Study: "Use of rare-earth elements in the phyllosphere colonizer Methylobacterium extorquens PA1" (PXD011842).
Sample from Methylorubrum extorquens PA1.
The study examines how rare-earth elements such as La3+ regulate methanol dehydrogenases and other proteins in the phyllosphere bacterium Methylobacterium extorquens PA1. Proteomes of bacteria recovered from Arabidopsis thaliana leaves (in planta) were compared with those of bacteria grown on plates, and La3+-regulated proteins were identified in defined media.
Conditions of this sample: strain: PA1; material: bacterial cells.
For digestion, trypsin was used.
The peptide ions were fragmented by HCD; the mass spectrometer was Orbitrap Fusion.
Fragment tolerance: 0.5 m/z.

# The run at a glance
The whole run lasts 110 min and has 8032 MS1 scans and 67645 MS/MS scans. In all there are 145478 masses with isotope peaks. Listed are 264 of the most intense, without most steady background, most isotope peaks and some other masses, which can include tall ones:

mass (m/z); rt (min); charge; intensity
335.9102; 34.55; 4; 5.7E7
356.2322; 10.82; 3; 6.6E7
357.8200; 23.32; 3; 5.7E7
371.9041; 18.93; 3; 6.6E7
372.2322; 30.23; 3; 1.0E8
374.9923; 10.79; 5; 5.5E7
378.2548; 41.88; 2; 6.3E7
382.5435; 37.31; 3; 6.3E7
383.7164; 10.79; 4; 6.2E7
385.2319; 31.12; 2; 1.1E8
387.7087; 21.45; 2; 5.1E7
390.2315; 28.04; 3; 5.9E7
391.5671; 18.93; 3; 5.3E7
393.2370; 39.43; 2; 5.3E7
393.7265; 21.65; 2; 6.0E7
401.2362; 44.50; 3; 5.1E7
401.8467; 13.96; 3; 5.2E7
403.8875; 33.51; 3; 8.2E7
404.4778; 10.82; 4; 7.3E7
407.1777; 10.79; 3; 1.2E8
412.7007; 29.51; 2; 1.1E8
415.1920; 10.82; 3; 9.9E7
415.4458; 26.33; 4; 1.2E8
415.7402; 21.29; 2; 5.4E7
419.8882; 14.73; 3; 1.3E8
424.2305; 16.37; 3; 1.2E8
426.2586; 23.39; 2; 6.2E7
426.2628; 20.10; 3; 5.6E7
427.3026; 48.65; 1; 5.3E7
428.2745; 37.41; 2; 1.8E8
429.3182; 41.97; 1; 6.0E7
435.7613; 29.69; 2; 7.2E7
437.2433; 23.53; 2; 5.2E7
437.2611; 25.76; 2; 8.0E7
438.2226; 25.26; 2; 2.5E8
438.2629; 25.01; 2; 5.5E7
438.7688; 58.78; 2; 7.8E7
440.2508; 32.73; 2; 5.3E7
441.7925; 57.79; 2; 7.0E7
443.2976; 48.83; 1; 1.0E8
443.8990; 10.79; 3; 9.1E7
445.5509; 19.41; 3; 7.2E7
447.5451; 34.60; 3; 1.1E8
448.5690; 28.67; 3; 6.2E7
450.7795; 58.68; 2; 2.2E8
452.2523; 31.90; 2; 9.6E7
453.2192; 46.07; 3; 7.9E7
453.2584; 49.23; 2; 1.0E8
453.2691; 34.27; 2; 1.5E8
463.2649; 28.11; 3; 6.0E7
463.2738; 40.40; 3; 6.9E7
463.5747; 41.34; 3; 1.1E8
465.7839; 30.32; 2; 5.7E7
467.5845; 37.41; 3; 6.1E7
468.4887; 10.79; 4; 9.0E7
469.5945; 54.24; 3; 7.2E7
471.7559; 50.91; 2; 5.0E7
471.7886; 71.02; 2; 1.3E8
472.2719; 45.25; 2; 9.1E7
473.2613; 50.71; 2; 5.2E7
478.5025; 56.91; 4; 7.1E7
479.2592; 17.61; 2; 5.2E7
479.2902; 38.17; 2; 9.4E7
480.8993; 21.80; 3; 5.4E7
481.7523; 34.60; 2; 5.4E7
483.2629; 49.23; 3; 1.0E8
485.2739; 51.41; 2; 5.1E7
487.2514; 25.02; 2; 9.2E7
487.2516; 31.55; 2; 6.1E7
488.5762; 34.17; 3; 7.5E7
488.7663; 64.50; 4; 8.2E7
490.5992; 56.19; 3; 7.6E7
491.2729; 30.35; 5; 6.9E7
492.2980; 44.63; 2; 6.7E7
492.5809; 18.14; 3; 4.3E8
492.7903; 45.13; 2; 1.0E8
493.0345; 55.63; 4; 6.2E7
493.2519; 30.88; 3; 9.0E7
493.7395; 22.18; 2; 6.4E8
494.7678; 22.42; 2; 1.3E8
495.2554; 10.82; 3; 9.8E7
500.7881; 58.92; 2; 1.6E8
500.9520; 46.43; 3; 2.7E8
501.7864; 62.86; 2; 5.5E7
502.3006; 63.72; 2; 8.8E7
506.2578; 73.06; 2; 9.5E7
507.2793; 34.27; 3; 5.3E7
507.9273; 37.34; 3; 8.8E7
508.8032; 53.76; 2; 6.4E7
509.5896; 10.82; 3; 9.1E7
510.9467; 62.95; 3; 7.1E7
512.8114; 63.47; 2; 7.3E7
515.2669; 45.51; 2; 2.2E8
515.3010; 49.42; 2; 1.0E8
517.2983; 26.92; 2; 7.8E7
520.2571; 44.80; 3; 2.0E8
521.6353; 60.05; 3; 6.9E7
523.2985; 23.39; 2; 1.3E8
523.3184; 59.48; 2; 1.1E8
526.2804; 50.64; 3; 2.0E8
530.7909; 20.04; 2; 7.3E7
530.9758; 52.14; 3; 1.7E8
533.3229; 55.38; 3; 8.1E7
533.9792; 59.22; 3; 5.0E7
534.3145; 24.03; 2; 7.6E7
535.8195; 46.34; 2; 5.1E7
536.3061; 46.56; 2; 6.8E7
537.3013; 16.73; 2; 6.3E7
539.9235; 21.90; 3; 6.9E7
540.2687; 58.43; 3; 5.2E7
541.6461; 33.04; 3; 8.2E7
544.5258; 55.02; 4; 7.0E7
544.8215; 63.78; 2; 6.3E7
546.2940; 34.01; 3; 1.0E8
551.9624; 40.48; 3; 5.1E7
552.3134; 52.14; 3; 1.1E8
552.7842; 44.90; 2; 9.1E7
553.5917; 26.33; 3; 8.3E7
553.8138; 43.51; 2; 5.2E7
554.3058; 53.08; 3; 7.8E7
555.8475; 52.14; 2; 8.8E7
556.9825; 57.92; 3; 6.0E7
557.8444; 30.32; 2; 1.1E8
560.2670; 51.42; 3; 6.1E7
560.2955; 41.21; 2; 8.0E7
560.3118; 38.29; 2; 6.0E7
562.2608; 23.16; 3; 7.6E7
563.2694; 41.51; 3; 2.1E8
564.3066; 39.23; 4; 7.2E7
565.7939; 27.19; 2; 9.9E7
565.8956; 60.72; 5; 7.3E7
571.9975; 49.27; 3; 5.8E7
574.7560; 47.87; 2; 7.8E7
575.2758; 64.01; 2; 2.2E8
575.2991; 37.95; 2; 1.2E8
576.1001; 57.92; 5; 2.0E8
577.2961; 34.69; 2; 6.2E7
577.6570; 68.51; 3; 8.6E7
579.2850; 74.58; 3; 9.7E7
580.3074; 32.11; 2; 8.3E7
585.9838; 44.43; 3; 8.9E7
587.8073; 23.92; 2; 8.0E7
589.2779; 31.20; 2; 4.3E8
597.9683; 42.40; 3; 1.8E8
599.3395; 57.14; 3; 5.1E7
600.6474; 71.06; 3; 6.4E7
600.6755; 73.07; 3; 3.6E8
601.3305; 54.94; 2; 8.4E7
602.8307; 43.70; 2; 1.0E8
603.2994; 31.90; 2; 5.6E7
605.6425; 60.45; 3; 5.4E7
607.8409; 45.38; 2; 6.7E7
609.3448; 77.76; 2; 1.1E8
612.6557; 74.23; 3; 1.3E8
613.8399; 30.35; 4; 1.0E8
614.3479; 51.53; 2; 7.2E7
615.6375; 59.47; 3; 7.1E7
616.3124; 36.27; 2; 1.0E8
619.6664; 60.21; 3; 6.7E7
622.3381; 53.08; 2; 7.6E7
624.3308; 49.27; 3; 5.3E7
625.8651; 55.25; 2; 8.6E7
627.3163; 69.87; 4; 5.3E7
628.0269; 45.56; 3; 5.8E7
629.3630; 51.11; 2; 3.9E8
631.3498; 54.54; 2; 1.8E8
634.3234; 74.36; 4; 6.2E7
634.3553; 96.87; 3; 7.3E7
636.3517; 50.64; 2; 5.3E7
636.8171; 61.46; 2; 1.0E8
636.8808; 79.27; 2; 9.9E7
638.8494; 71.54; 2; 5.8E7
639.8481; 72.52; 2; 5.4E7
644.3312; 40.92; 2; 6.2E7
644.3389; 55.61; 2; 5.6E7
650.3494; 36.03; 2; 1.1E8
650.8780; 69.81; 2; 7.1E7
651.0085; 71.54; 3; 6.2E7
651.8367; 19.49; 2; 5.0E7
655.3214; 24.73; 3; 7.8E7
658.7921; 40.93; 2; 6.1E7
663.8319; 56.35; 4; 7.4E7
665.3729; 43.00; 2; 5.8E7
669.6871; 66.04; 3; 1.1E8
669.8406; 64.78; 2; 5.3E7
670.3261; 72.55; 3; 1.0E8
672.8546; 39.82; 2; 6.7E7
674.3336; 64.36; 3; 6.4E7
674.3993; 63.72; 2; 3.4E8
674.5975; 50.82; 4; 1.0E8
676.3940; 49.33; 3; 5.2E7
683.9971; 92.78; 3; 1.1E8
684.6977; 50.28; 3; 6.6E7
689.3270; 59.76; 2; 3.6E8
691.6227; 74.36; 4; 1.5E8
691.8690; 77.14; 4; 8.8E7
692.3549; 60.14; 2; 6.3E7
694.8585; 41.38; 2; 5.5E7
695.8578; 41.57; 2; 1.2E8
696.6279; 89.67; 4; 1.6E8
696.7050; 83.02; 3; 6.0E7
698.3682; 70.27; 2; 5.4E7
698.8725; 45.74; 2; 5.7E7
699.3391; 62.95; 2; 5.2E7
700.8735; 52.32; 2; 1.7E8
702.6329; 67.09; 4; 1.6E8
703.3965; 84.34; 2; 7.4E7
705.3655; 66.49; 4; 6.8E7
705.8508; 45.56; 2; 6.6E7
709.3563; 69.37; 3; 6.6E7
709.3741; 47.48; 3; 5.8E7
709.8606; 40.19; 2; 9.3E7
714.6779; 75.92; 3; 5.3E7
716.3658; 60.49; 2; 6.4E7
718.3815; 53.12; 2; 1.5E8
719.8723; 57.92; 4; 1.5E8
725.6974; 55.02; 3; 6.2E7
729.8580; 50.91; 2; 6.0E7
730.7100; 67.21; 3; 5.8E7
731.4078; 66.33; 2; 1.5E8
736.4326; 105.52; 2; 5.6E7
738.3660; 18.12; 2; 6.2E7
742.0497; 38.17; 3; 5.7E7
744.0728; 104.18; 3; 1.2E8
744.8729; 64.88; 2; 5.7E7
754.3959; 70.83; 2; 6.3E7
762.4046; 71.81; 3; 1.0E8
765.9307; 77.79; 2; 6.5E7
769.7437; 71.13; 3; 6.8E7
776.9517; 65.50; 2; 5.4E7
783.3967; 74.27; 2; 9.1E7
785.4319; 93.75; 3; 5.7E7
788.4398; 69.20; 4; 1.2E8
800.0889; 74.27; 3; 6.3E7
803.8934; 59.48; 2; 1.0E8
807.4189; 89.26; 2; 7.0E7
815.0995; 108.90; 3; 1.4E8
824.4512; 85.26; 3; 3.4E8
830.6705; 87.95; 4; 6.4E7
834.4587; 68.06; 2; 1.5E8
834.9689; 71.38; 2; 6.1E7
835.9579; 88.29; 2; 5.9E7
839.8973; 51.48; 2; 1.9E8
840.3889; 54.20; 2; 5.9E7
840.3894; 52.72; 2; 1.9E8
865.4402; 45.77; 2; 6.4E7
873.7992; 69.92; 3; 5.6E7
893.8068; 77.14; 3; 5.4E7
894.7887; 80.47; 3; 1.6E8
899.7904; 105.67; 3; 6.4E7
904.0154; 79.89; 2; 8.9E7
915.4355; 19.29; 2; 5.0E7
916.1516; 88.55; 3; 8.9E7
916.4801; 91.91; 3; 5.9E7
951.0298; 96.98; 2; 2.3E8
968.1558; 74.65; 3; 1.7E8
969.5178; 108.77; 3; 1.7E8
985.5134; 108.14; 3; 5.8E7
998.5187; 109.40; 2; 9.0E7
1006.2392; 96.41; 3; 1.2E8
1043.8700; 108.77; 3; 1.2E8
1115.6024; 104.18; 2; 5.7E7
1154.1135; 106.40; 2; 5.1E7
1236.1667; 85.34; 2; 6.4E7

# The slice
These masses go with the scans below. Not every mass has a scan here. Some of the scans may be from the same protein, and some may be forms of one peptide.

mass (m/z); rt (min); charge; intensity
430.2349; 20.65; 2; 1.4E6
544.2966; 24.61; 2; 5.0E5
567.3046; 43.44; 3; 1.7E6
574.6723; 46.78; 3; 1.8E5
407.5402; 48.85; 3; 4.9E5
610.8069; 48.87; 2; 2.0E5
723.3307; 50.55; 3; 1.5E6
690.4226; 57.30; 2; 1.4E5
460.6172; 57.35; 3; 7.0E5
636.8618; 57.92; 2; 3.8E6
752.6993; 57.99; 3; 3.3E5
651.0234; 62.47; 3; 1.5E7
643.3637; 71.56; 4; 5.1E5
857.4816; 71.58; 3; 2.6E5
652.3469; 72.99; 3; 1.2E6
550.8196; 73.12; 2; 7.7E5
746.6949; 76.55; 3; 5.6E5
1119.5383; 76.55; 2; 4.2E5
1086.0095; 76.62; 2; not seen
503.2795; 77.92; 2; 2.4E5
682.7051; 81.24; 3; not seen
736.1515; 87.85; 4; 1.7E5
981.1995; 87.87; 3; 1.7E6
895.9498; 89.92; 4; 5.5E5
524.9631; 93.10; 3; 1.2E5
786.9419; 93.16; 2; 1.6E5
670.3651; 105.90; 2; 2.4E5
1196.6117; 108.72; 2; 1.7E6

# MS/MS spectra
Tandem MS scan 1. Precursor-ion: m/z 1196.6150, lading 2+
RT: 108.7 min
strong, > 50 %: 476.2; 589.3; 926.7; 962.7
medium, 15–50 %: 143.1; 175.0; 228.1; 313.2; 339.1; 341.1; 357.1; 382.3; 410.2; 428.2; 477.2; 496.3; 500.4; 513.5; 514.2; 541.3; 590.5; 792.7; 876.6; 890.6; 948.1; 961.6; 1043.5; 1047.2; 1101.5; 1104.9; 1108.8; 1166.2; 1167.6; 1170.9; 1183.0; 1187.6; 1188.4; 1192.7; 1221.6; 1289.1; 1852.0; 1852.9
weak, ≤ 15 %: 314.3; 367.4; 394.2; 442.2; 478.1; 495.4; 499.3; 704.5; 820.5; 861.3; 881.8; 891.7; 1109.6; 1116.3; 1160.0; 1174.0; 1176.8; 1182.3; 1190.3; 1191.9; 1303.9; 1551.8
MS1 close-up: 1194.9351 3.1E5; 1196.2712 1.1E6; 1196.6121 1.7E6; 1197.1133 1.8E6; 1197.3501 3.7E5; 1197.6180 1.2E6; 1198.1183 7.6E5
Call: LGGLEAPFGTDLIFAADDLPGFR
How sure: 99%
Also possible: nothing close
Labelled peaks:
mz,ion
476.2,y4
926.7,y17++
589.3,y5
541.3,b6
313.2,a4
961.6,y9
143.1,a2
1187.6,p-H2O++
1221.6,y11
228.1,b3
890.6,y8
590.5,y5 iso1
1852.0,y17
175.0,y1
477.2,y4 iso1
341.1,b4
891.7,y8 iso1
442.2,a5
704.5,y6

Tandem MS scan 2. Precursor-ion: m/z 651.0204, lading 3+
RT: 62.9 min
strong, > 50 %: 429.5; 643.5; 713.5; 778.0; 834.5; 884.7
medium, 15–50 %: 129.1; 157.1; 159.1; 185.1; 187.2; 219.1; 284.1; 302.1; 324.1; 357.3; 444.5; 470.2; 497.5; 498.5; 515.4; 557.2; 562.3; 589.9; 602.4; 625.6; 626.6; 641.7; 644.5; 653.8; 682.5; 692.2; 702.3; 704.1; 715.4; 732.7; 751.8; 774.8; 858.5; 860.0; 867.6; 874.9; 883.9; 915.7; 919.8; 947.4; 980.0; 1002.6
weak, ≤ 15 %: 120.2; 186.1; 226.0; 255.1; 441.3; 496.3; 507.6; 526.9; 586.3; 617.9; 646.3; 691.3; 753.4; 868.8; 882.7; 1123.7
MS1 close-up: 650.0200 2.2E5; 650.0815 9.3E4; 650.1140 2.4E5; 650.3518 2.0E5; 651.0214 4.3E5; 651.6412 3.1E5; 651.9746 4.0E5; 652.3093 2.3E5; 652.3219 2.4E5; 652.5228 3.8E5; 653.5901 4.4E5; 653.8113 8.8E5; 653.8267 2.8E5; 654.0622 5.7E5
Call: IAVLGDMKELGAAGEALHR
How sure: 99%
Also possible: nothing close
Labelled peaks:
mz,ion
834.5,y16++
778.0,y15++
682.5,y6
919.8,y18++
284.1,b3
883.9,y17++
157.1,a2 or y1-H2O
185.1,b2
692.2,y13++
589.9,y17+++
562.3,y11++
626.6,y12++ or b13-H2O++
526.9,b10-H2O++
496.3,y4
1123.7,y11
441.3,y9++
753.4,y7

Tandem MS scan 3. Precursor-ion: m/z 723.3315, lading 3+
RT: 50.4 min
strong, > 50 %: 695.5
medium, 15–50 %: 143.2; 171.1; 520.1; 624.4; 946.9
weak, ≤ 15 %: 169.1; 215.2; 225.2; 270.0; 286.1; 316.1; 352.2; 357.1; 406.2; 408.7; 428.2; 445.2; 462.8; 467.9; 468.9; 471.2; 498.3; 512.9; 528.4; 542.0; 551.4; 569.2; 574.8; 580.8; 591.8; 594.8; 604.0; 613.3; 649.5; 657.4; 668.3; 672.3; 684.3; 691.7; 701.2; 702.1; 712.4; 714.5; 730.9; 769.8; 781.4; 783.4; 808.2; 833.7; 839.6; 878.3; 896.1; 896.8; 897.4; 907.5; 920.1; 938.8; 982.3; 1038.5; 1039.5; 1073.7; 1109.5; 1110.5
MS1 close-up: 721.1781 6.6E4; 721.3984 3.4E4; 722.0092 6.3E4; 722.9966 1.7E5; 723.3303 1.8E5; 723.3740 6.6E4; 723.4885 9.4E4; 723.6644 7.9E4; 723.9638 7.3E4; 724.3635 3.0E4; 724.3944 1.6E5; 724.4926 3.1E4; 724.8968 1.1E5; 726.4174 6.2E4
Call: no confident match

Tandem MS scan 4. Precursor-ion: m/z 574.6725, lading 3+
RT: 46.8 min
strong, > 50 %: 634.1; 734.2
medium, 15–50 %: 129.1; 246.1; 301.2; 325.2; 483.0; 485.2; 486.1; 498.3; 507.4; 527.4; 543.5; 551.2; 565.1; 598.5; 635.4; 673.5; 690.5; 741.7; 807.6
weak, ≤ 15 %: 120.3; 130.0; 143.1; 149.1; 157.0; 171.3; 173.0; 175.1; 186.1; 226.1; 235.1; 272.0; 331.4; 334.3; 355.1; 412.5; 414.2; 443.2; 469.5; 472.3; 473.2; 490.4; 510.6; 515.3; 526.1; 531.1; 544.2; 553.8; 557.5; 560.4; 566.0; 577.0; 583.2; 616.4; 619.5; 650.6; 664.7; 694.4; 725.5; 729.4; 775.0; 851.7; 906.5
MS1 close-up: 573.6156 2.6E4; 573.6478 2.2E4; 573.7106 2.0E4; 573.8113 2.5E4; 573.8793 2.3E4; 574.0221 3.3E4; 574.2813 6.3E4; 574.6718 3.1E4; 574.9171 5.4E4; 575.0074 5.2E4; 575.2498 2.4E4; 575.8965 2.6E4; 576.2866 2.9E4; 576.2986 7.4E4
Call: AALSLASLKPPVGRGER
How sure: 95%
Also possible: nothing close
Labelled peaks:
mz,ion
634.1,y12++
734.2,y14++
598.5,y11++
551.2,y16+++
690.5,y13++
527.4,b6
325.2,b4-H2O
498.3,y9++
673.5,y6
175.1,y1
143.1,b2

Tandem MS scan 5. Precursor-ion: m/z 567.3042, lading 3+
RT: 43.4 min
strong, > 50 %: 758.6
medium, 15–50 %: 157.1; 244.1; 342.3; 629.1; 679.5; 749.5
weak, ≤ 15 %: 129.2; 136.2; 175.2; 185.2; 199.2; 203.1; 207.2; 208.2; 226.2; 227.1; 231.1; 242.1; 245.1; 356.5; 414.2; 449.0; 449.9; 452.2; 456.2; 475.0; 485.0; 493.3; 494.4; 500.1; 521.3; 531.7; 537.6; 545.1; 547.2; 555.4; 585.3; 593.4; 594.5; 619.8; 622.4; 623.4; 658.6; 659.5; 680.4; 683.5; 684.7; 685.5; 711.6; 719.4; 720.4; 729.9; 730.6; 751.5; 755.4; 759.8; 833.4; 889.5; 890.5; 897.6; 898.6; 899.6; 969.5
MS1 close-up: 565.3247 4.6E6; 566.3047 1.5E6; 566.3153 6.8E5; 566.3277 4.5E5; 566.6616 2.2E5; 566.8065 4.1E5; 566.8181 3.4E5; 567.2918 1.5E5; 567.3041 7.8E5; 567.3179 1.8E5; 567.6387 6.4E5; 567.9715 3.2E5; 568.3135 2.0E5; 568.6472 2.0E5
Call: ALGTTSEEIDIRPAAR
How sure: 99%
Also possible: nothing close
Labelled peaks:
mz,ion
758.6,y14++
342.3,y6++
157.1,a2 or y1-H2O
679.5,y12++
629.1,y11++
749.5,y14-H2O++
683.5,y6
185.2,b2
719.4,b14-NH3++ or b14-H2O++
729.9,y13++
414.2,y4
242.1,b3
684.7,y6 iso1
175.2,y1

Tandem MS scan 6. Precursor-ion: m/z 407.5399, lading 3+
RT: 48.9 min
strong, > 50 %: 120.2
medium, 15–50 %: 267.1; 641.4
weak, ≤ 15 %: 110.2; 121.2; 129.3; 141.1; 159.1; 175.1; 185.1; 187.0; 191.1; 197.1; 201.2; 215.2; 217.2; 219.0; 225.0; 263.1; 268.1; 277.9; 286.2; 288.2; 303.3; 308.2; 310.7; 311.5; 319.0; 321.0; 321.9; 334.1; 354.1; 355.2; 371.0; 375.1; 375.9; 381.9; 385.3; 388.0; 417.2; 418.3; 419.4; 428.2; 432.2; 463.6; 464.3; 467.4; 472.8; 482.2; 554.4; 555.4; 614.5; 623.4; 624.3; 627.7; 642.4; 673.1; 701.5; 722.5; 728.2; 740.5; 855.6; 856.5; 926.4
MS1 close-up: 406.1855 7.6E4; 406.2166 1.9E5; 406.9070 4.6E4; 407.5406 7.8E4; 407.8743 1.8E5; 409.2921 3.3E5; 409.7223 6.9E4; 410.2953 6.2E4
Call: FFADVSHELR
How sure: 99%
Also possible: nothing close
Labelled peaks:
mz,ion
120.2,immonium F
641.4,y5
267.1,a2
554.4,y4
288.2,y2
277.9,y4++
371.0,y6++
175.1,y1
642.4,y5 iso1
417.2,y3
855.6,y7
418.3,y3 iso1
926.4,y8
740.5,y6
555.4,y4 iso1
110.2,immonium H
467.4,b8++

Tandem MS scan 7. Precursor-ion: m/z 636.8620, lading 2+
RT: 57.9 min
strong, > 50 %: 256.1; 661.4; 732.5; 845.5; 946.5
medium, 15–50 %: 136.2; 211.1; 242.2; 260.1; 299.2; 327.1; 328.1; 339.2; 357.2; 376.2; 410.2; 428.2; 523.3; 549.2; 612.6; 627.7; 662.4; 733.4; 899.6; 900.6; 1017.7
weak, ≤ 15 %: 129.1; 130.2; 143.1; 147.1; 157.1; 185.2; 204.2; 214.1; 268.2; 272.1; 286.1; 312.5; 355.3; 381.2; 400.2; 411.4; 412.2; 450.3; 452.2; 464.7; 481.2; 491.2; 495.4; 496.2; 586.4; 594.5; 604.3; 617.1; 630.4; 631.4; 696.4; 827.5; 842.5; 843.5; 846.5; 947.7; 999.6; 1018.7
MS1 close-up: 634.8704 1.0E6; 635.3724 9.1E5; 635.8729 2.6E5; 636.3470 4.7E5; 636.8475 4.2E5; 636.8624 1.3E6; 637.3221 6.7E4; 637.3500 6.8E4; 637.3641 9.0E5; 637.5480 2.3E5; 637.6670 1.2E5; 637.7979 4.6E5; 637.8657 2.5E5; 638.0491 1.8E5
Call: AALATLAGIDTGAK
How sure: 99%
Also possible: nothing close
Labelled peaks:
mz,ion
661.4,y7
732.5,y8
946.5,y10
845.5,y9
256.1,b3
327.1,b4
733.4,y8 iso1
1017.7,y11
410.2,b5-H2O
523.3,b6-H2O
376.2,y4
662.4,y7 iso1
299.2,a4
428.2,b5
947.7,y10 iso1
143.1,b2
604.3,y6
400.2,a5
1018.7,y11 iso1
147.1,y1
129.1,y1-H2O
491.2,y5
827.5,y9-H2O
846.5,y9 iso1

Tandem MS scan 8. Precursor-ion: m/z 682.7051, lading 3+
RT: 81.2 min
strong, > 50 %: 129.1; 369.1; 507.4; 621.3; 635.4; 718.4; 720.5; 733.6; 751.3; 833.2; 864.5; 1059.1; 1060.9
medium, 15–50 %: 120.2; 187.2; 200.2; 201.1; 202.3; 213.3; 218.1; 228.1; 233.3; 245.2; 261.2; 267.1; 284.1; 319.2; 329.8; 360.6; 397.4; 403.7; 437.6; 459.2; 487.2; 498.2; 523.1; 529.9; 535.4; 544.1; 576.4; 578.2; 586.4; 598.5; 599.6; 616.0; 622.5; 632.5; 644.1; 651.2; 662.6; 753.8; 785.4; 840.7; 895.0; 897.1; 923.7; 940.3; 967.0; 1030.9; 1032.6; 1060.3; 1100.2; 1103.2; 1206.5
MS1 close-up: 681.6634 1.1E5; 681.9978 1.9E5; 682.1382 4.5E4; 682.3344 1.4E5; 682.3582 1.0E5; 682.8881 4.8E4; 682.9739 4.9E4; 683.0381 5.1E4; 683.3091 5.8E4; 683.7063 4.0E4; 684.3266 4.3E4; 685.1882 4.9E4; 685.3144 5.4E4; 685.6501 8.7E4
Call: LSVETRDELGLLVANFNR
How sure: 35%
Also possible: nothing close
Labelled peaks:
mz,ion
621.3,y5
720.5,y6
201.1,b2
120.2,immonium F
622.5,y5 iso1
967.0,y17++
923.7,y16++
616.0,y16+++

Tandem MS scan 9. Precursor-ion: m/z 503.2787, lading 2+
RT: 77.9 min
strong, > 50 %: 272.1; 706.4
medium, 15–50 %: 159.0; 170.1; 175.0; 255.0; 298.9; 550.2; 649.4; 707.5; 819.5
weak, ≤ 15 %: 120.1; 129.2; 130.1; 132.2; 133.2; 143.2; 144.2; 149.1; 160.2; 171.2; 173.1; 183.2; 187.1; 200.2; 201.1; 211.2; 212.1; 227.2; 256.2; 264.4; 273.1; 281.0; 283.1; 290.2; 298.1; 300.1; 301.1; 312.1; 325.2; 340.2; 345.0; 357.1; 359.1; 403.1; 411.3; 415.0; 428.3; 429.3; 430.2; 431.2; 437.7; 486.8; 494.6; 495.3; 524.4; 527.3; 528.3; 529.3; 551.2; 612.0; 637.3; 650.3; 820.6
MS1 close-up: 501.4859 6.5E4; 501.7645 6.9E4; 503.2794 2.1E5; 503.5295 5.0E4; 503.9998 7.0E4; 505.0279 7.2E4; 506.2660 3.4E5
Call: WLGVFLDR
How sure: 99%
Also possible: nothing close
Labelled peaks:
mz,ion
706.4,y6
272.1,a2
550.2,y4
175.0,y1
819.5,y7
707.5,y6 iso1
649.4,y5
120.1,immonium F
357.1,b3
403.1,y3
428.3,a4
650.3,y5 iso1
820.6,y7 iso1
551.2,y4 iso1
290.2,y2

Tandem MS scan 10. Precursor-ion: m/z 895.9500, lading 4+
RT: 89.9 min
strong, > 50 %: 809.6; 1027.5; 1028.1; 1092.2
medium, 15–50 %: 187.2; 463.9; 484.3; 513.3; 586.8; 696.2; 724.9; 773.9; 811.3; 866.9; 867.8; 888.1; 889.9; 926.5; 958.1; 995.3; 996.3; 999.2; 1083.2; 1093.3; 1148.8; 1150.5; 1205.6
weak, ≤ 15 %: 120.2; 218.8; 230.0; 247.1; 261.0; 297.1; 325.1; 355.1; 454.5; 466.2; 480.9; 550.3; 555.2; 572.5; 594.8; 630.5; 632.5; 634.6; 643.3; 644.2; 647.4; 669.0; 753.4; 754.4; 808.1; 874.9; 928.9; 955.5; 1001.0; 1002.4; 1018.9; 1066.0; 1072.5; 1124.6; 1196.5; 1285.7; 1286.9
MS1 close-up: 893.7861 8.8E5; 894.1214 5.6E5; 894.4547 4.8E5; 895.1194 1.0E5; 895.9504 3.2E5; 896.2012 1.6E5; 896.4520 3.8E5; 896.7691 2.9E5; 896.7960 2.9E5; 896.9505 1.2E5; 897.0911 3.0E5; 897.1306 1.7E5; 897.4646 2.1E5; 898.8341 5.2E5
Call: TIKDNPQEVFLIEGYTDAVGSDIDNLSLSDRR
How sure: 99%
Also possible: nothing close
Labelled peaks:
mz,ion
1092.2,y20++
809.6,y15++
1027.5,y19++
1148.8,y21++
999.2,y18++
586.8,b10++
1083.2,y20-H2O++
513.3,b9++
773.9,y14++
866.9,y16++
926.5,b8
463.9,b8++
187.2,a2
480.9,y8++
120.2,immonium F
594.8,y10++
928.9,y25+++
1285.7,b11
555.2,b5-NH3
572.5,b5 or y16-H2O+++
230.0,b4++

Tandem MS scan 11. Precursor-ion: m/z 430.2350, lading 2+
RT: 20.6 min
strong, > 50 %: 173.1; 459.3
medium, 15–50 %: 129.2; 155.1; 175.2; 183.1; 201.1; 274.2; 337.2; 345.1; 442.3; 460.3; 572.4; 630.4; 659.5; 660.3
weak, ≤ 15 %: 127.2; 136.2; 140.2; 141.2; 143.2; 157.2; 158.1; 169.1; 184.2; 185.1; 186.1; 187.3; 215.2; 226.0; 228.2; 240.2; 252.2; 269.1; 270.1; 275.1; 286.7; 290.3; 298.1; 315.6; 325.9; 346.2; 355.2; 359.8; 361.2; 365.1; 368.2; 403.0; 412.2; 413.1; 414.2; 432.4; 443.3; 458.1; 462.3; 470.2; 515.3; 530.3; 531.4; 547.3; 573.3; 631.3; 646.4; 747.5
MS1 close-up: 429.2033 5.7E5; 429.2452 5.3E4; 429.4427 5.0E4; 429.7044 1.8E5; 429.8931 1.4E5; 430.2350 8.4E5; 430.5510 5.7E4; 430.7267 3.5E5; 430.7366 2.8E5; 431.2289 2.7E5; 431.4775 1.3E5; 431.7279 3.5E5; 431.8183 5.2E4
Call: EASLNAVR
How sure: 99%
Also possible: nothing close
Labelled peaks:
mz,ion
459.3,y4
173.1,a2
345.1,y3
175.2,y1
659.5,y6
274.2,y2
183.1,b2-H2O
442.3,y4-NH3
201.1,b2
660.3,y6 iso1
572.4,y5
460.3,y4 iso1
270.1,b3-H2O
286.7,y5++
443.3,y4-NH3 iso1
515.3,b5
573.3,y5 iso1
157.2,y1-H2O

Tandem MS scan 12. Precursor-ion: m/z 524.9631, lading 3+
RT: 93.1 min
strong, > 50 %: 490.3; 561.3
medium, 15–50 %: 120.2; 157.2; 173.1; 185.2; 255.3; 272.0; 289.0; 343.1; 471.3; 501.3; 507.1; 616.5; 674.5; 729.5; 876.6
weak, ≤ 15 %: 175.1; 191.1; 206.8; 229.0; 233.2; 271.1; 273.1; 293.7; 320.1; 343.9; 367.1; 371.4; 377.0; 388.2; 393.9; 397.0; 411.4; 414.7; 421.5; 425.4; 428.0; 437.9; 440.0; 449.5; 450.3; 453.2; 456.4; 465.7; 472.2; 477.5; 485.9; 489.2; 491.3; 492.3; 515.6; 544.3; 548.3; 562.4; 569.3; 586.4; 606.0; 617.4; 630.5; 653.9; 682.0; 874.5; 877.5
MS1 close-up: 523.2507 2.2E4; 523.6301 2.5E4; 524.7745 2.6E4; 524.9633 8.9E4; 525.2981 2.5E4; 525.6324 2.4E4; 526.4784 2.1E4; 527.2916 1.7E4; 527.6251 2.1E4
Call: LASNSLLEALAFAPR
How sure: 99%
Also possible: nothing close
Labelled peaks:
mz,ion
490.3,y4
561.3,y5
120.2,immonium F
343.1,y3
185.2,b2
674.5,y6
272.0,y2 or b3
507.1,b10++
157.2,a2 or y1-H2O
491.3,y4 iso1
562.4,y5 iso1
175.1,y1
586.4,b6
414.7,b8++
544.3,y5-NH3
874.5,y8
569.3,b6-NH3
437.9,y8++

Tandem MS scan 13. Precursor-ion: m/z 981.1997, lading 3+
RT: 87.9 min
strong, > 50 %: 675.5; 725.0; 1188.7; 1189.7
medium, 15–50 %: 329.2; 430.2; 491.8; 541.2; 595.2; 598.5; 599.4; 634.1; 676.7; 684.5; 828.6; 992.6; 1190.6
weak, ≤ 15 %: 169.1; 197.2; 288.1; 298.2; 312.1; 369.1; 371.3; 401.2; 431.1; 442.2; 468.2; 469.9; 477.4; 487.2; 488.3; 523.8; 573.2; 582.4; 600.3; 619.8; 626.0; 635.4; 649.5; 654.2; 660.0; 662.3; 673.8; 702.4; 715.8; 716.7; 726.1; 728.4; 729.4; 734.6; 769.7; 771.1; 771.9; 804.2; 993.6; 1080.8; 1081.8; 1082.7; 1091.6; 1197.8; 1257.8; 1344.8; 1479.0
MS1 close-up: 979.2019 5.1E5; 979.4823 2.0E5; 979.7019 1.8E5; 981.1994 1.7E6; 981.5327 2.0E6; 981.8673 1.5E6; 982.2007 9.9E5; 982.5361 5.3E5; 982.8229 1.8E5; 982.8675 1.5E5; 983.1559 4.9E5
Call: ILTRPDVSVVDATVMGVPVTYQLGTPGR
How sure: 98%
Also possible: nothing close
Labelled peaks:
mz,ion
1188.7,y11
725.0,b14-H2O++
1189.7,y11 iso1
329.2,y3
598.5,b11++
595.2,y11++
541.2,b10++
684.5,b13++
634.1,b12++
992.6,y9
430.2,y4
1080.8,b10
993.6,y9 iso1
728.4,y7
582.4,y6-H2O
1081.8,b10 iso1
729.4,y7 iso1
1091.6,y10
1344.8,y13

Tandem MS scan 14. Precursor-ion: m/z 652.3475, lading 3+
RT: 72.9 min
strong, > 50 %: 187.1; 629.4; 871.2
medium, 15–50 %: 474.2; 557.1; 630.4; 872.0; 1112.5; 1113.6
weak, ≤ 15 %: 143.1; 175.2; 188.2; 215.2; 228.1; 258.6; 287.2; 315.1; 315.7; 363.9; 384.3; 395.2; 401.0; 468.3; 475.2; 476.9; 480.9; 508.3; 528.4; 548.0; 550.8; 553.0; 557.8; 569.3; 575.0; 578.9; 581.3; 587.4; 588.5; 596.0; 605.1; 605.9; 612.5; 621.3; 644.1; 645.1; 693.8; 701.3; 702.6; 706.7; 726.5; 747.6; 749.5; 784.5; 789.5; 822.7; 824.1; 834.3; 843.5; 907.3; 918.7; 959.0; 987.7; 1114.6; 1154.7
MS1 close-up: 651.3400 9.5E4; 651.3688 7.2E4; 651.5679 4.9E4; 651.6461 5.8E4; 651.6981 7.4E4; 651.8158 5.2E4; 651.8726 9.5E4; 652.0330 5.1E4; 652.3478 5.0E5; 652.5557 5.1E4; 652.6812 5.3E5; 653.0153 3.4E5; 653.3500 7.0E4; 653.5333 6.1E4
Call: TIPFRLDPPESDLGLER
How sure: 99%
Also possible: nothing close
Labelled peaks:
mz,ion
871.2,y15++
187.1,a2
1112.5,y10
1113.6,y10 iso1
557.1,y10++
474.2,y4
789.5,y7
587.4,y5
508.3,y9++
215.2,b2
475.2,y4 iso1
175.2,y1
395.2,y7++
702.6,y6
843.5,b7
287.2,y2-NH3
588.5,y5 iso1

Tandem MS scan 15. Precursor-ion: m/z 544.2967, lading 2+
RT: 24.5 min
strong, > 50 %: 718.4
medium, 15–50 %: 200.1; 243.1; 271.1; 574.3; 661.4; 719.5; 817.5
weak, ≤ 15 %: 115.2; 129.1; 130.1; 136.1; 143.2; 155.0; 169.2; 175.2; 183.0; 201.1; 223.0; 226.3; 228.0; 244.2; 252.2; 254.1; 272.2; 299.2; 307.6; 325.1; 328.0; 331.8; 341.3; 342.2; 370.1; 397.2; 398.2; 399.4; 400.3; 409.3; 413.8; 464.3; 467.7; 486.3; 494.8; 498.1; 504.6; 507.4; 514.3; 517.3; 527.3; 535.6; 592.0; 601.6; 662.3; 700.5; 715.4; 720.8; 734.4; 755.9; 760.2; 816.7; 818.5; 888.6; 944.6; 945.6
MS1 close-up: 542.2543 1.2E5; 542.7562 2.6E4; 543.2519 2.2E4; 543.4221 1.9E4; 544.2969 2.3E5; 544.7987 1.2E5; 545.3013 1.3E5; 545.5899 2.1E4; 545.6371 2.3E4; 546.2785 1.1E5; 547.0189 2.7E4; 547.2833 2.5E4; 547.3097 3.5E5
Call: AAGAVGSGALGTR
How sure: 99%
Also possible: nothing close
Labelled peaks:
mz,ion
718.4,y8
271.1,b4
200.1,b3
817.5,y9
719.5,y8 iso1
661.4,y7
243.1,a4
574.3,y6
342.2,a5
143.2,b2
370.1,b5
945.6,y11
535.6,p-H2O++
818.5,y9 iso1
517.3,y5
175.2,y1
662.3,y7 iso1
700.5,y8-H2O
115.2,a2
514.3,b7
888.6,y10

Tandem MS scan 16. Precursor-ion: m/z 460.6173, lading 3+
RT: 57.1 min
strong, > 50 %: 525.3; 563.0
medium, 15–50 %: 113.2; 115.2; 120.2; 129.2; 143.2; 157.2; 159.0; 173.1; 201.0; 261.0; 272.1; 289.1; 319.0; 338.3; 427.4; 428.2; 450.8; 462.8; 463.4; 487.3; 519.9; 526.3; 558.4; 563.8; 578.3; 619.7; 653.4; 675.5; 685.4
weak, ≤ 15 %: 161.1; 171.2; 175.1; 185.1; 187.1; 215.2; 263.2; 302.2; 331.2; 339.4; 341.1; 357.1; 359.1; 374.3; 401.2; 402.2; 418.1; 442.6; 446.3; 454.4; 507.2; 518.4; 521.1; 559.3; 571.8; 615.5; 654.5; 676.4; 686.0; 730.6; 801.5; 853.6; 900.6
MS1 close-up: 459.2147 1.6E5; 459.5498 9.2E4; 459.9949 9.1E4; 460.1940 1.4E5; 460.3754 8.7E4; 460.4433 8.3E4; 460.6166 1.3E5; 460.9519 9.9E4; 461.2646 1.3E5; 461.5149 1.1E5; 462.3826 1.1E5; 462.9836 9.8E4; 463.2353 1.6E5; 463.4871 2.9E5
Against scan 4, this peptide measures about 342.17 Da lighter. The peaks in common include that scan's b2 and y1. Moved by the same mass, divided by the ion's charge: scan 4's y6 to 331.2 (y3 here), y11++ to 427.4 (y8++ here), y12++ to 462.8 (y9++ here), y14++ to 563.0 (y11++ here).
Call: AALSLASLKPPVGR
How sure: 99%
Also possible: nothing close
Labelled peaks:
mz,ion
525.3,y5
563.0,y11++
619.7,y12++
526.3,y5 iso1
143.2,b2
653.4,y6
427.4,y8++
462.8,y9++
853.6,y8
654.5,y6 iso1
175.1,y1
331.2,y3

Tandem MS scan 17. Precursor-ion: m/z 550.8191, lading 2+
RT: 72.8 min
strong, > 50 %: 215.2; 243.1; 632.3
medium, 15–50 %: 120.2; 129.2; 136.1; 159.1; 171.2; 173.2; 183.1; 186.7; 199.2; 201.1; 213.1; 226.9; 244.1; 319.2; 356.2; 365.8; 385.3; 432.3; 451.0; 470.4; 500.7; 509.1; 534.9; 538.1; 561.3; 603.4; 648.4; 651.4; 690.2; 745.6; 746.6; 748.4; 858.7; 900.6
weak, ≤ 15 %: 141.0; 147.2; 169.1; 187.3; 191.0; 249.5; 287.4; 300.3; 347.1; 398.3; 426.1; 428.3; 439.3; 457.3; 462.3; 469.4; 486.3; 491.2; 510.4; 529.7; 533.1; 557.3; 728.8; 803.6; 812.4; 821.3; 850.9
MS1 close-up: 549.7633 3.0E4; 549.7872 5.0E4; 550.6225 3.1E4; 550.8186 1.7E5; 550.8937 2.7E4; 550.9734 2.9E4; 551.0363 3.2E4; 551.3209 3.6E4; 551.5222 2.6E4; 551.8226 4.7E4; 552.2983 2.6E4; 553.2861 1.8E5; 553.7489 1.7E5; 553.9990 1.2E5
Call: LELLAELSGR
How sure: 99%
Also possible: nothing close
Labelled peaks:
mz,ion
243.1,b2
632.3,y6
215.2,a2
745.6,y7
858.7,y8
432.3,y4
561.3,y5
356.2,b3
319.2,y3
746.6,y7 iso1
651.4,b6-H2O
469.4,b4

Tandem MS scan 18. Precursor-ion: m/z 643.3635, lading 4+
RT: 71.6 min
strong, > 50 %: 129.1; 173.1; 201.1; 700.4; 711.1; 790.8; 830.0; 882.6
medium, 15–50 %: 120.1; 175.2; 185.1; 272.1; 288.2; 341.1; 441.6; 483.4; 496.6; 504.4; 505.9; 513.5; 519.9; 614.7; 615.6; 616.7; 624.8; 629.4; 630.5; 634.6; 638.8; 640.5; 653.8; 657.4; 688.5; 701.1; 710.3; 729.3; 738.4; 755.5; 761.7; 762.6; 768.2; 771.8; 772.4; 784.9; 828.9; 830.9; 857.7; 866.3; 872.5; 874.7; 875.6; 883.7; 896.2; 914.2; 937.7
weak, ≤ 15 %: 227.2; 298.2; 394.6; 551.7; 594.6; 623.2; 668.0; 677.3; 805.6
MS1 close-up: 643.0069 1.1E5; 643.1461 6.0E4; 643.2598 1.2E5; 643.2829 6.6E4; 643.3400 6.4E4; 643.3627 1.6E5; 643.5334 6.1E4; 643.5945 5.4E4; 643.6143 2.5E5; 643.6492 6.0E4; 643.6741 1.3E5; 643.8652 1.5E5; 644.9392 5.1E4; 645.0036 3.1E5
Call: SLSAIADAKGEIFSGLKPGGVAVINR
How sure: 98%
Also possible: nothing close
Labelled peaks:
mz,ion
882.6,y9
790.8,y24+++
173.1,a2
201.1,b2
738.4,y22+++
857.7,y17++
828.9,y25+++ or y16++
288.2,b3
883.7,y9 iso1
120.1,immonium F
634.6,y13++
483.4,y4-H2O
175.2,y1
729.3,b8

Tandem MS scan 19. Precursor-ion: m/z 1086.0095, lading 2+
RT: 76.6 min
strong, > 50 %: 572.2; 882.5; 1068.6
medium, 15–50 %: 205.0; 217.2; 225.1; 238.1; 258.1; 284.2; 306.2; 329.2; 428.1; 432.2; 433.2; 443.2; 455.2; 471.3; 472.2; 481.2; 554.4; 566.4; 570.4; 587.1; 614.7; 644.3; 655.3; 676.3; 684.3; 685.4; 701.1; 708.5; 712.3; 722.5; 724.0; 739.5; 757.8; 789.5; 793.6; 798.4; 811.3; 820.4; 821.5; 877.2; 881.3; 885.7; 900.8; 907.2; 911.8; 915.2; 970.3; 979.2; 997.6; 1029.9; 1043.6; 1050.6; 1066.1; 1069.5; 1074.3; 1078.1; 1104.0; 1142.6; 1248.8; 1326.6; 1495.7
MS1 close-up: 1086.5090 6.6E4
Call: HSVFTPAAADAPC(cam)AVQELTDA
How sure: 99%
Also possible: nothing close
Labelled peaks:
mz,ion
1068.6,b11
572.2,b5
882.5,b9
554.4,b5-H2O
997.6,b10
1069.5,b11 iso1
877.2,b17++
306.2,y3
1050.6,b11-H2O
1495.7,b15
811.3,b8
225.1,b2
471.3,b4
793.6,b8-H2O
722.5,b7-H2O
676.3,y6
443.2,a4
205.0,y2
712.3,a7

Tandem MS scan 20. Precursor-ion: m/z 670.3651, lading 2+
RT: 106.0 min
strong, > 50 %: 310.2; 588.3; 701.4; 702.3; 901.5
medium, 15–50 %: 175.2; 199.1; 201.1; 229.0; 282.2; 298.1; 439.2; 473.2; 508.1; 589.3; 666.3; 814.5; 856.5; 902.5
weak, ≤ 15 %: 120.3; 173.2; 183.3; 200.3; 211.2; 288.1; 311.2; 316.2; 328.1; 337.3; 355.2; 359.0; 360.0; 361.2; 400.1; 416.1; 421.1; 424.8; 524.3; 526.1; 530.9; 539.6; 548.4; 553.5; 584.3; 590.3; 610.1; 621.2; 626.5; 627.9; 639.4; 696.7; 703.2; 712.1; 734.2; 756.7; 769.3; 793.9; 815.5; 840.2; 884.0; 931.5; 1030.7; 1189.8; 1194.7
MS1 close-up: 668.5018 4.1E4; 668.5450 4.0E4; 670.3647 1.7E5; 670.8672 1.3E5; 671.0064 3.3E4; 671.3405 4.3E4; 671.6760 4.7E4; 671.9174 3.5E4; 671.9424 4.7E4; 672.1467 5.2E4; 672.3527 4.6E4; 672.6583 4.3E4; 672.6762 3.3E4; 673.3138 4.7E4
Call: (pyro)-QVVESLIDNALR
How sure: 99%
Also possible: nothing close
Labelled peaks:
mz,ion
588.3,y5
701.4,y6
901.5,y8
310.2,b3
282.2,a3
473.2,y4
814.5,y7
175.2,y1
902.5,y8 iso1
439.2,b4
589.3,y5 iso1
288.1,y2
211.2,b2
1030.7,y9
421.1,b4-H2O
526.1,b5
639.4,b6
815.5,y7 iso1

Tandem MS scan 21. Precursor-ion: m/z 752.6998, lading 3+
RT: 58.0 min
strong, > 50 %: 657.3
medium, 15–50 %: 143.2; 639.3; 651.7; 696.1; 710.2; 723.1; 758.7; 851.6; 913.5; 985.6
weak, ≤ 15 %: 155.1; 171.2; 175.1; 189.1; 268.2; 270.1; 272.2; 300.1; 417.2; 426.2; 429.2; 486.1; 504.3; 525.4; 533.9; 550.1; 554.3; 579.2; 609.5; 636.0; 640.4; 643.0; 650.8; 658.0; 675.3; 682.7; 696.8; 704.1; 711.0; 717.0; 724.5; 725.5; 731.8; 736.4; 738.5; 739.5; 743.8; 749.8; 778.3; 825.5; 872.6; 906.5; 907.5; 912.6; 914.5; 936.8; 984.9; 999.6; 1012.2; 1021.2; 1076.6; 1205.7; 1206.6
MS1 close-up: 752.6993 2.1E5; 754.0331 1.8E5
Call: STVPGLWAC(cam)GEVSSTGLHGANR
How sure: 99%
Also possible: nothing close
Labelled peaks:
mz,ion
657.3,y19+++
851.6,y16++
758.7,y15++
723.1,y14++
270.1,b3-H2O
272.2,y2-NH3
936.8,y18++
643.0,y13++
171.2,b2-H2O
554.3,y5
999.6,y10
984.9,y19++ or b20++
175.1,y1
724.5,y7
189.1,b2
550.1,y11++
417.2,y4
825.5,y8
912.6,y9
429.2,y13+++

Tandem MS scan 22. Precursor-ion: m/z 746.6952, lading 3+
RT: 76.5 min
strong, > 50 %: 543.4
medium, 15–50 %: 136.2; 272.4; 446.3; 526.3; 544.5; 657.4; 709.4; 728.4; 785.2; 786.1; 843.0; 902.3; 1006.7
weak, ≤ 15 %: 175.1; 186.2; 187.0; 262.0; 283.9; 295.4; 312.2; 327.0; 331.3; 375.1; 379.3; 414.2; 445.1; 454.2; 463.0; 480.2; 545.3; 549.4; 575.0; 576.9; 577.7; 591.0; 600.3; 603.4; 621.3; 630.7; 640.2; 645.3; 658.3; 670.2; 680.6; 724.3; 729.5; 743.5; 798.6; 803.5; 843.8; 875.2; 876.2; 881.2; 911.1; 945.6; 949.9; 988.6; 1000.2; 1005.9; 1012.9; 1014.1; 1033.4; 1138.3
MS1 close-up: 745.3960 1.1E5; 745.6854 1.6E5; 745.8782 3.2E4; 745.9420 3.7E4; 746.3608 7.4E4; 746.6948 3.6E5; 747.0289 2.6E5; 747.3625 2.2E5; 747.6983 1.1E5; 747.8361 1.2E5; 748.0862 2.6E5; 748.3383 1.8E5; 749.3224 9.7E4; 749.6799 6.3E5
Call: IGDGEAFLVDESYNANPASIR
How sure: 99%
Also possible: nothing close
Labelled peaks:
mz,ion
543.4,y5
657.4,y6
136.2,immonium Y
272.4,y5++ or b6++
544.5,y5 iso1
728.4,y7
446.3,y4
803.5,b8
729.5,y7 iso1
658.3,y6 iso1
175.1,y1
454.2,b5-H2O
375.1,y3

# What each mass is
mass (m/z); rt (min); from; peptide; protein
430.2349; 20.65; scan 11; EASLNAVR; murF
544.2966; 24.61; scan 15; AAGAVGSGALGTR; histidine kinase (A0AAX3WKC2)
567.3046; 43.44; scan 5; ALGTTSEEIDIRPAAR; nadE
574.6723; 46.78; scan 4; AALSLASLKPPVGRGER; murF
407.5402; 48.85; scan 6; FFADVSHELR; histidine kinase (A0AAX3WKC2)
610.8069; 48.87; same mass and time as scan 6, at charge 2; FFADVSHELR; histidine kinase (A0AAX3WKC2)
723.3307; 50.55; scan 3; not assigned; -
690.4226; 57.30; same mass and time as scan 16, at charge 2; AALSLASLKPPVGR; murF
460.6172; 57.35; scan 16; AALSLASLKPPVGR; murF
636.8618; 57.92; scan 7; AALATLAGIDTGAK; murF
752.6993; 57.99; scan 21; STVPGLWAC(cam)GEVSSTGLHGANR; L-aspartate oxidase (A0A2N9AQX8)
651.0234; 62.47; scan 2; IAVLGDMKELGAAGEALHR; murF
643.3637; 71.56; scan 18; SLSAIADAKGEIFSGLKPGGVAVINR; murF
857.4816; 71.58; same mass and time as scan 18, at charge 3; SLSAIADAKGEIFSGLKPGGVAVINR; murF
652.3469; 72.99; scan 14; TIPFRLDPPESDLGLER; nadE
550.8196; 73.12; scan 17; LELLAELSGR; histidine kinase (A0AAX3WKC2)
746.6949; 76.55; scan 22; IGDGEAFLVDESYNANPASIR; murF
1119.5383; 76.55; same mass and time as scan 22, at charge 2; IGDGEAFLVDESYNANPASIR; murF
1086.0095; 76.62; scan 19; HSVFTPAAADAPC(cam)AVQELTDA; L-aspartate oxidase (A0A2N9AQX8)
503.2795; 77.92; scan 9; WLGVFLDR; nadE
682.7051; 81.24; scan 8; LSVETRDELGLLVANFNR (only a guess); histidine kinase (A0AAX3WKC2), if the peptide is right
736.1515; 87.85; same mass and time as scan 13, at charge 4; ILTRPDVSVVDATVMGVPVTYQLGTPGR; murF
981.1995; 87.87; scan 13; ILTRPDVSVVDATVMGVPVTYQLGTPGR; murF
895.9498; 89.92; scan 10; TIKDNPQEVFLIEGYTDAVGSDIDNLSLSDRR; OmpA-like domain-containing protein (A0A2N9AI71)
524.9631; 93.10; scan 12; LASNSLLEALAFAPR; L-aspartate oxidase (A0A2N9AQX8)
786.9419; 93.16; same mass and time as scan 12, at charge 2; LASNSLLEALAFAPR; L-aspartate oxidase (A0A2N9AQX8)
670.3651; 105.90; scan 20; (pyro)-QVVESLIDNALR; histidine kinase (A0AAX3WKC2)
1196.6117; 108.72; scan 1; LGGLEAPFGTDLIFAADDLPGFR; nadE

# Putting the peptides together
- Scans 1, 5, 9 and 14: 4 peptides of Glutamine-dependent NAD(+) synthetase (nadE, A0AAX3WF61, Methylorubrum extorquens). These scans cover residues 160-182, 315-331, 428-443 and 631-638 of its 690 residues.
- Scans 2, 4, 7, 11, 13, 16, 18 and 22: 8 peptides of UDP-N-acetylmuramoyl-tripeptide--D-alanyl-D-alanine ligase (murF, A0AAX3WEB3, Methylorubrum extorquens). These scans cover residues 206-231, 267-294, 317-333, 338-372, 376-394 and 480-487 of its 487 residues.
- Scans 6, 15, 17 and 20: 4 peptides of histidine kinase (KEC54_10320, A0AAX3WKC2, Methylorubrum extorquens). These scans cover residues 47-56, 225-237, 302-311 and 421-432 of its 545 residues. Scan 8 may belong here too.
- Scans 12, 19 and 21: 3 peptides of L-aspartate oxidase (TK0001_3162, A0A2N9AQX8, Methylorubrum extorquens). These scans cover residues 351-387 and 489-509 of its 509 residues.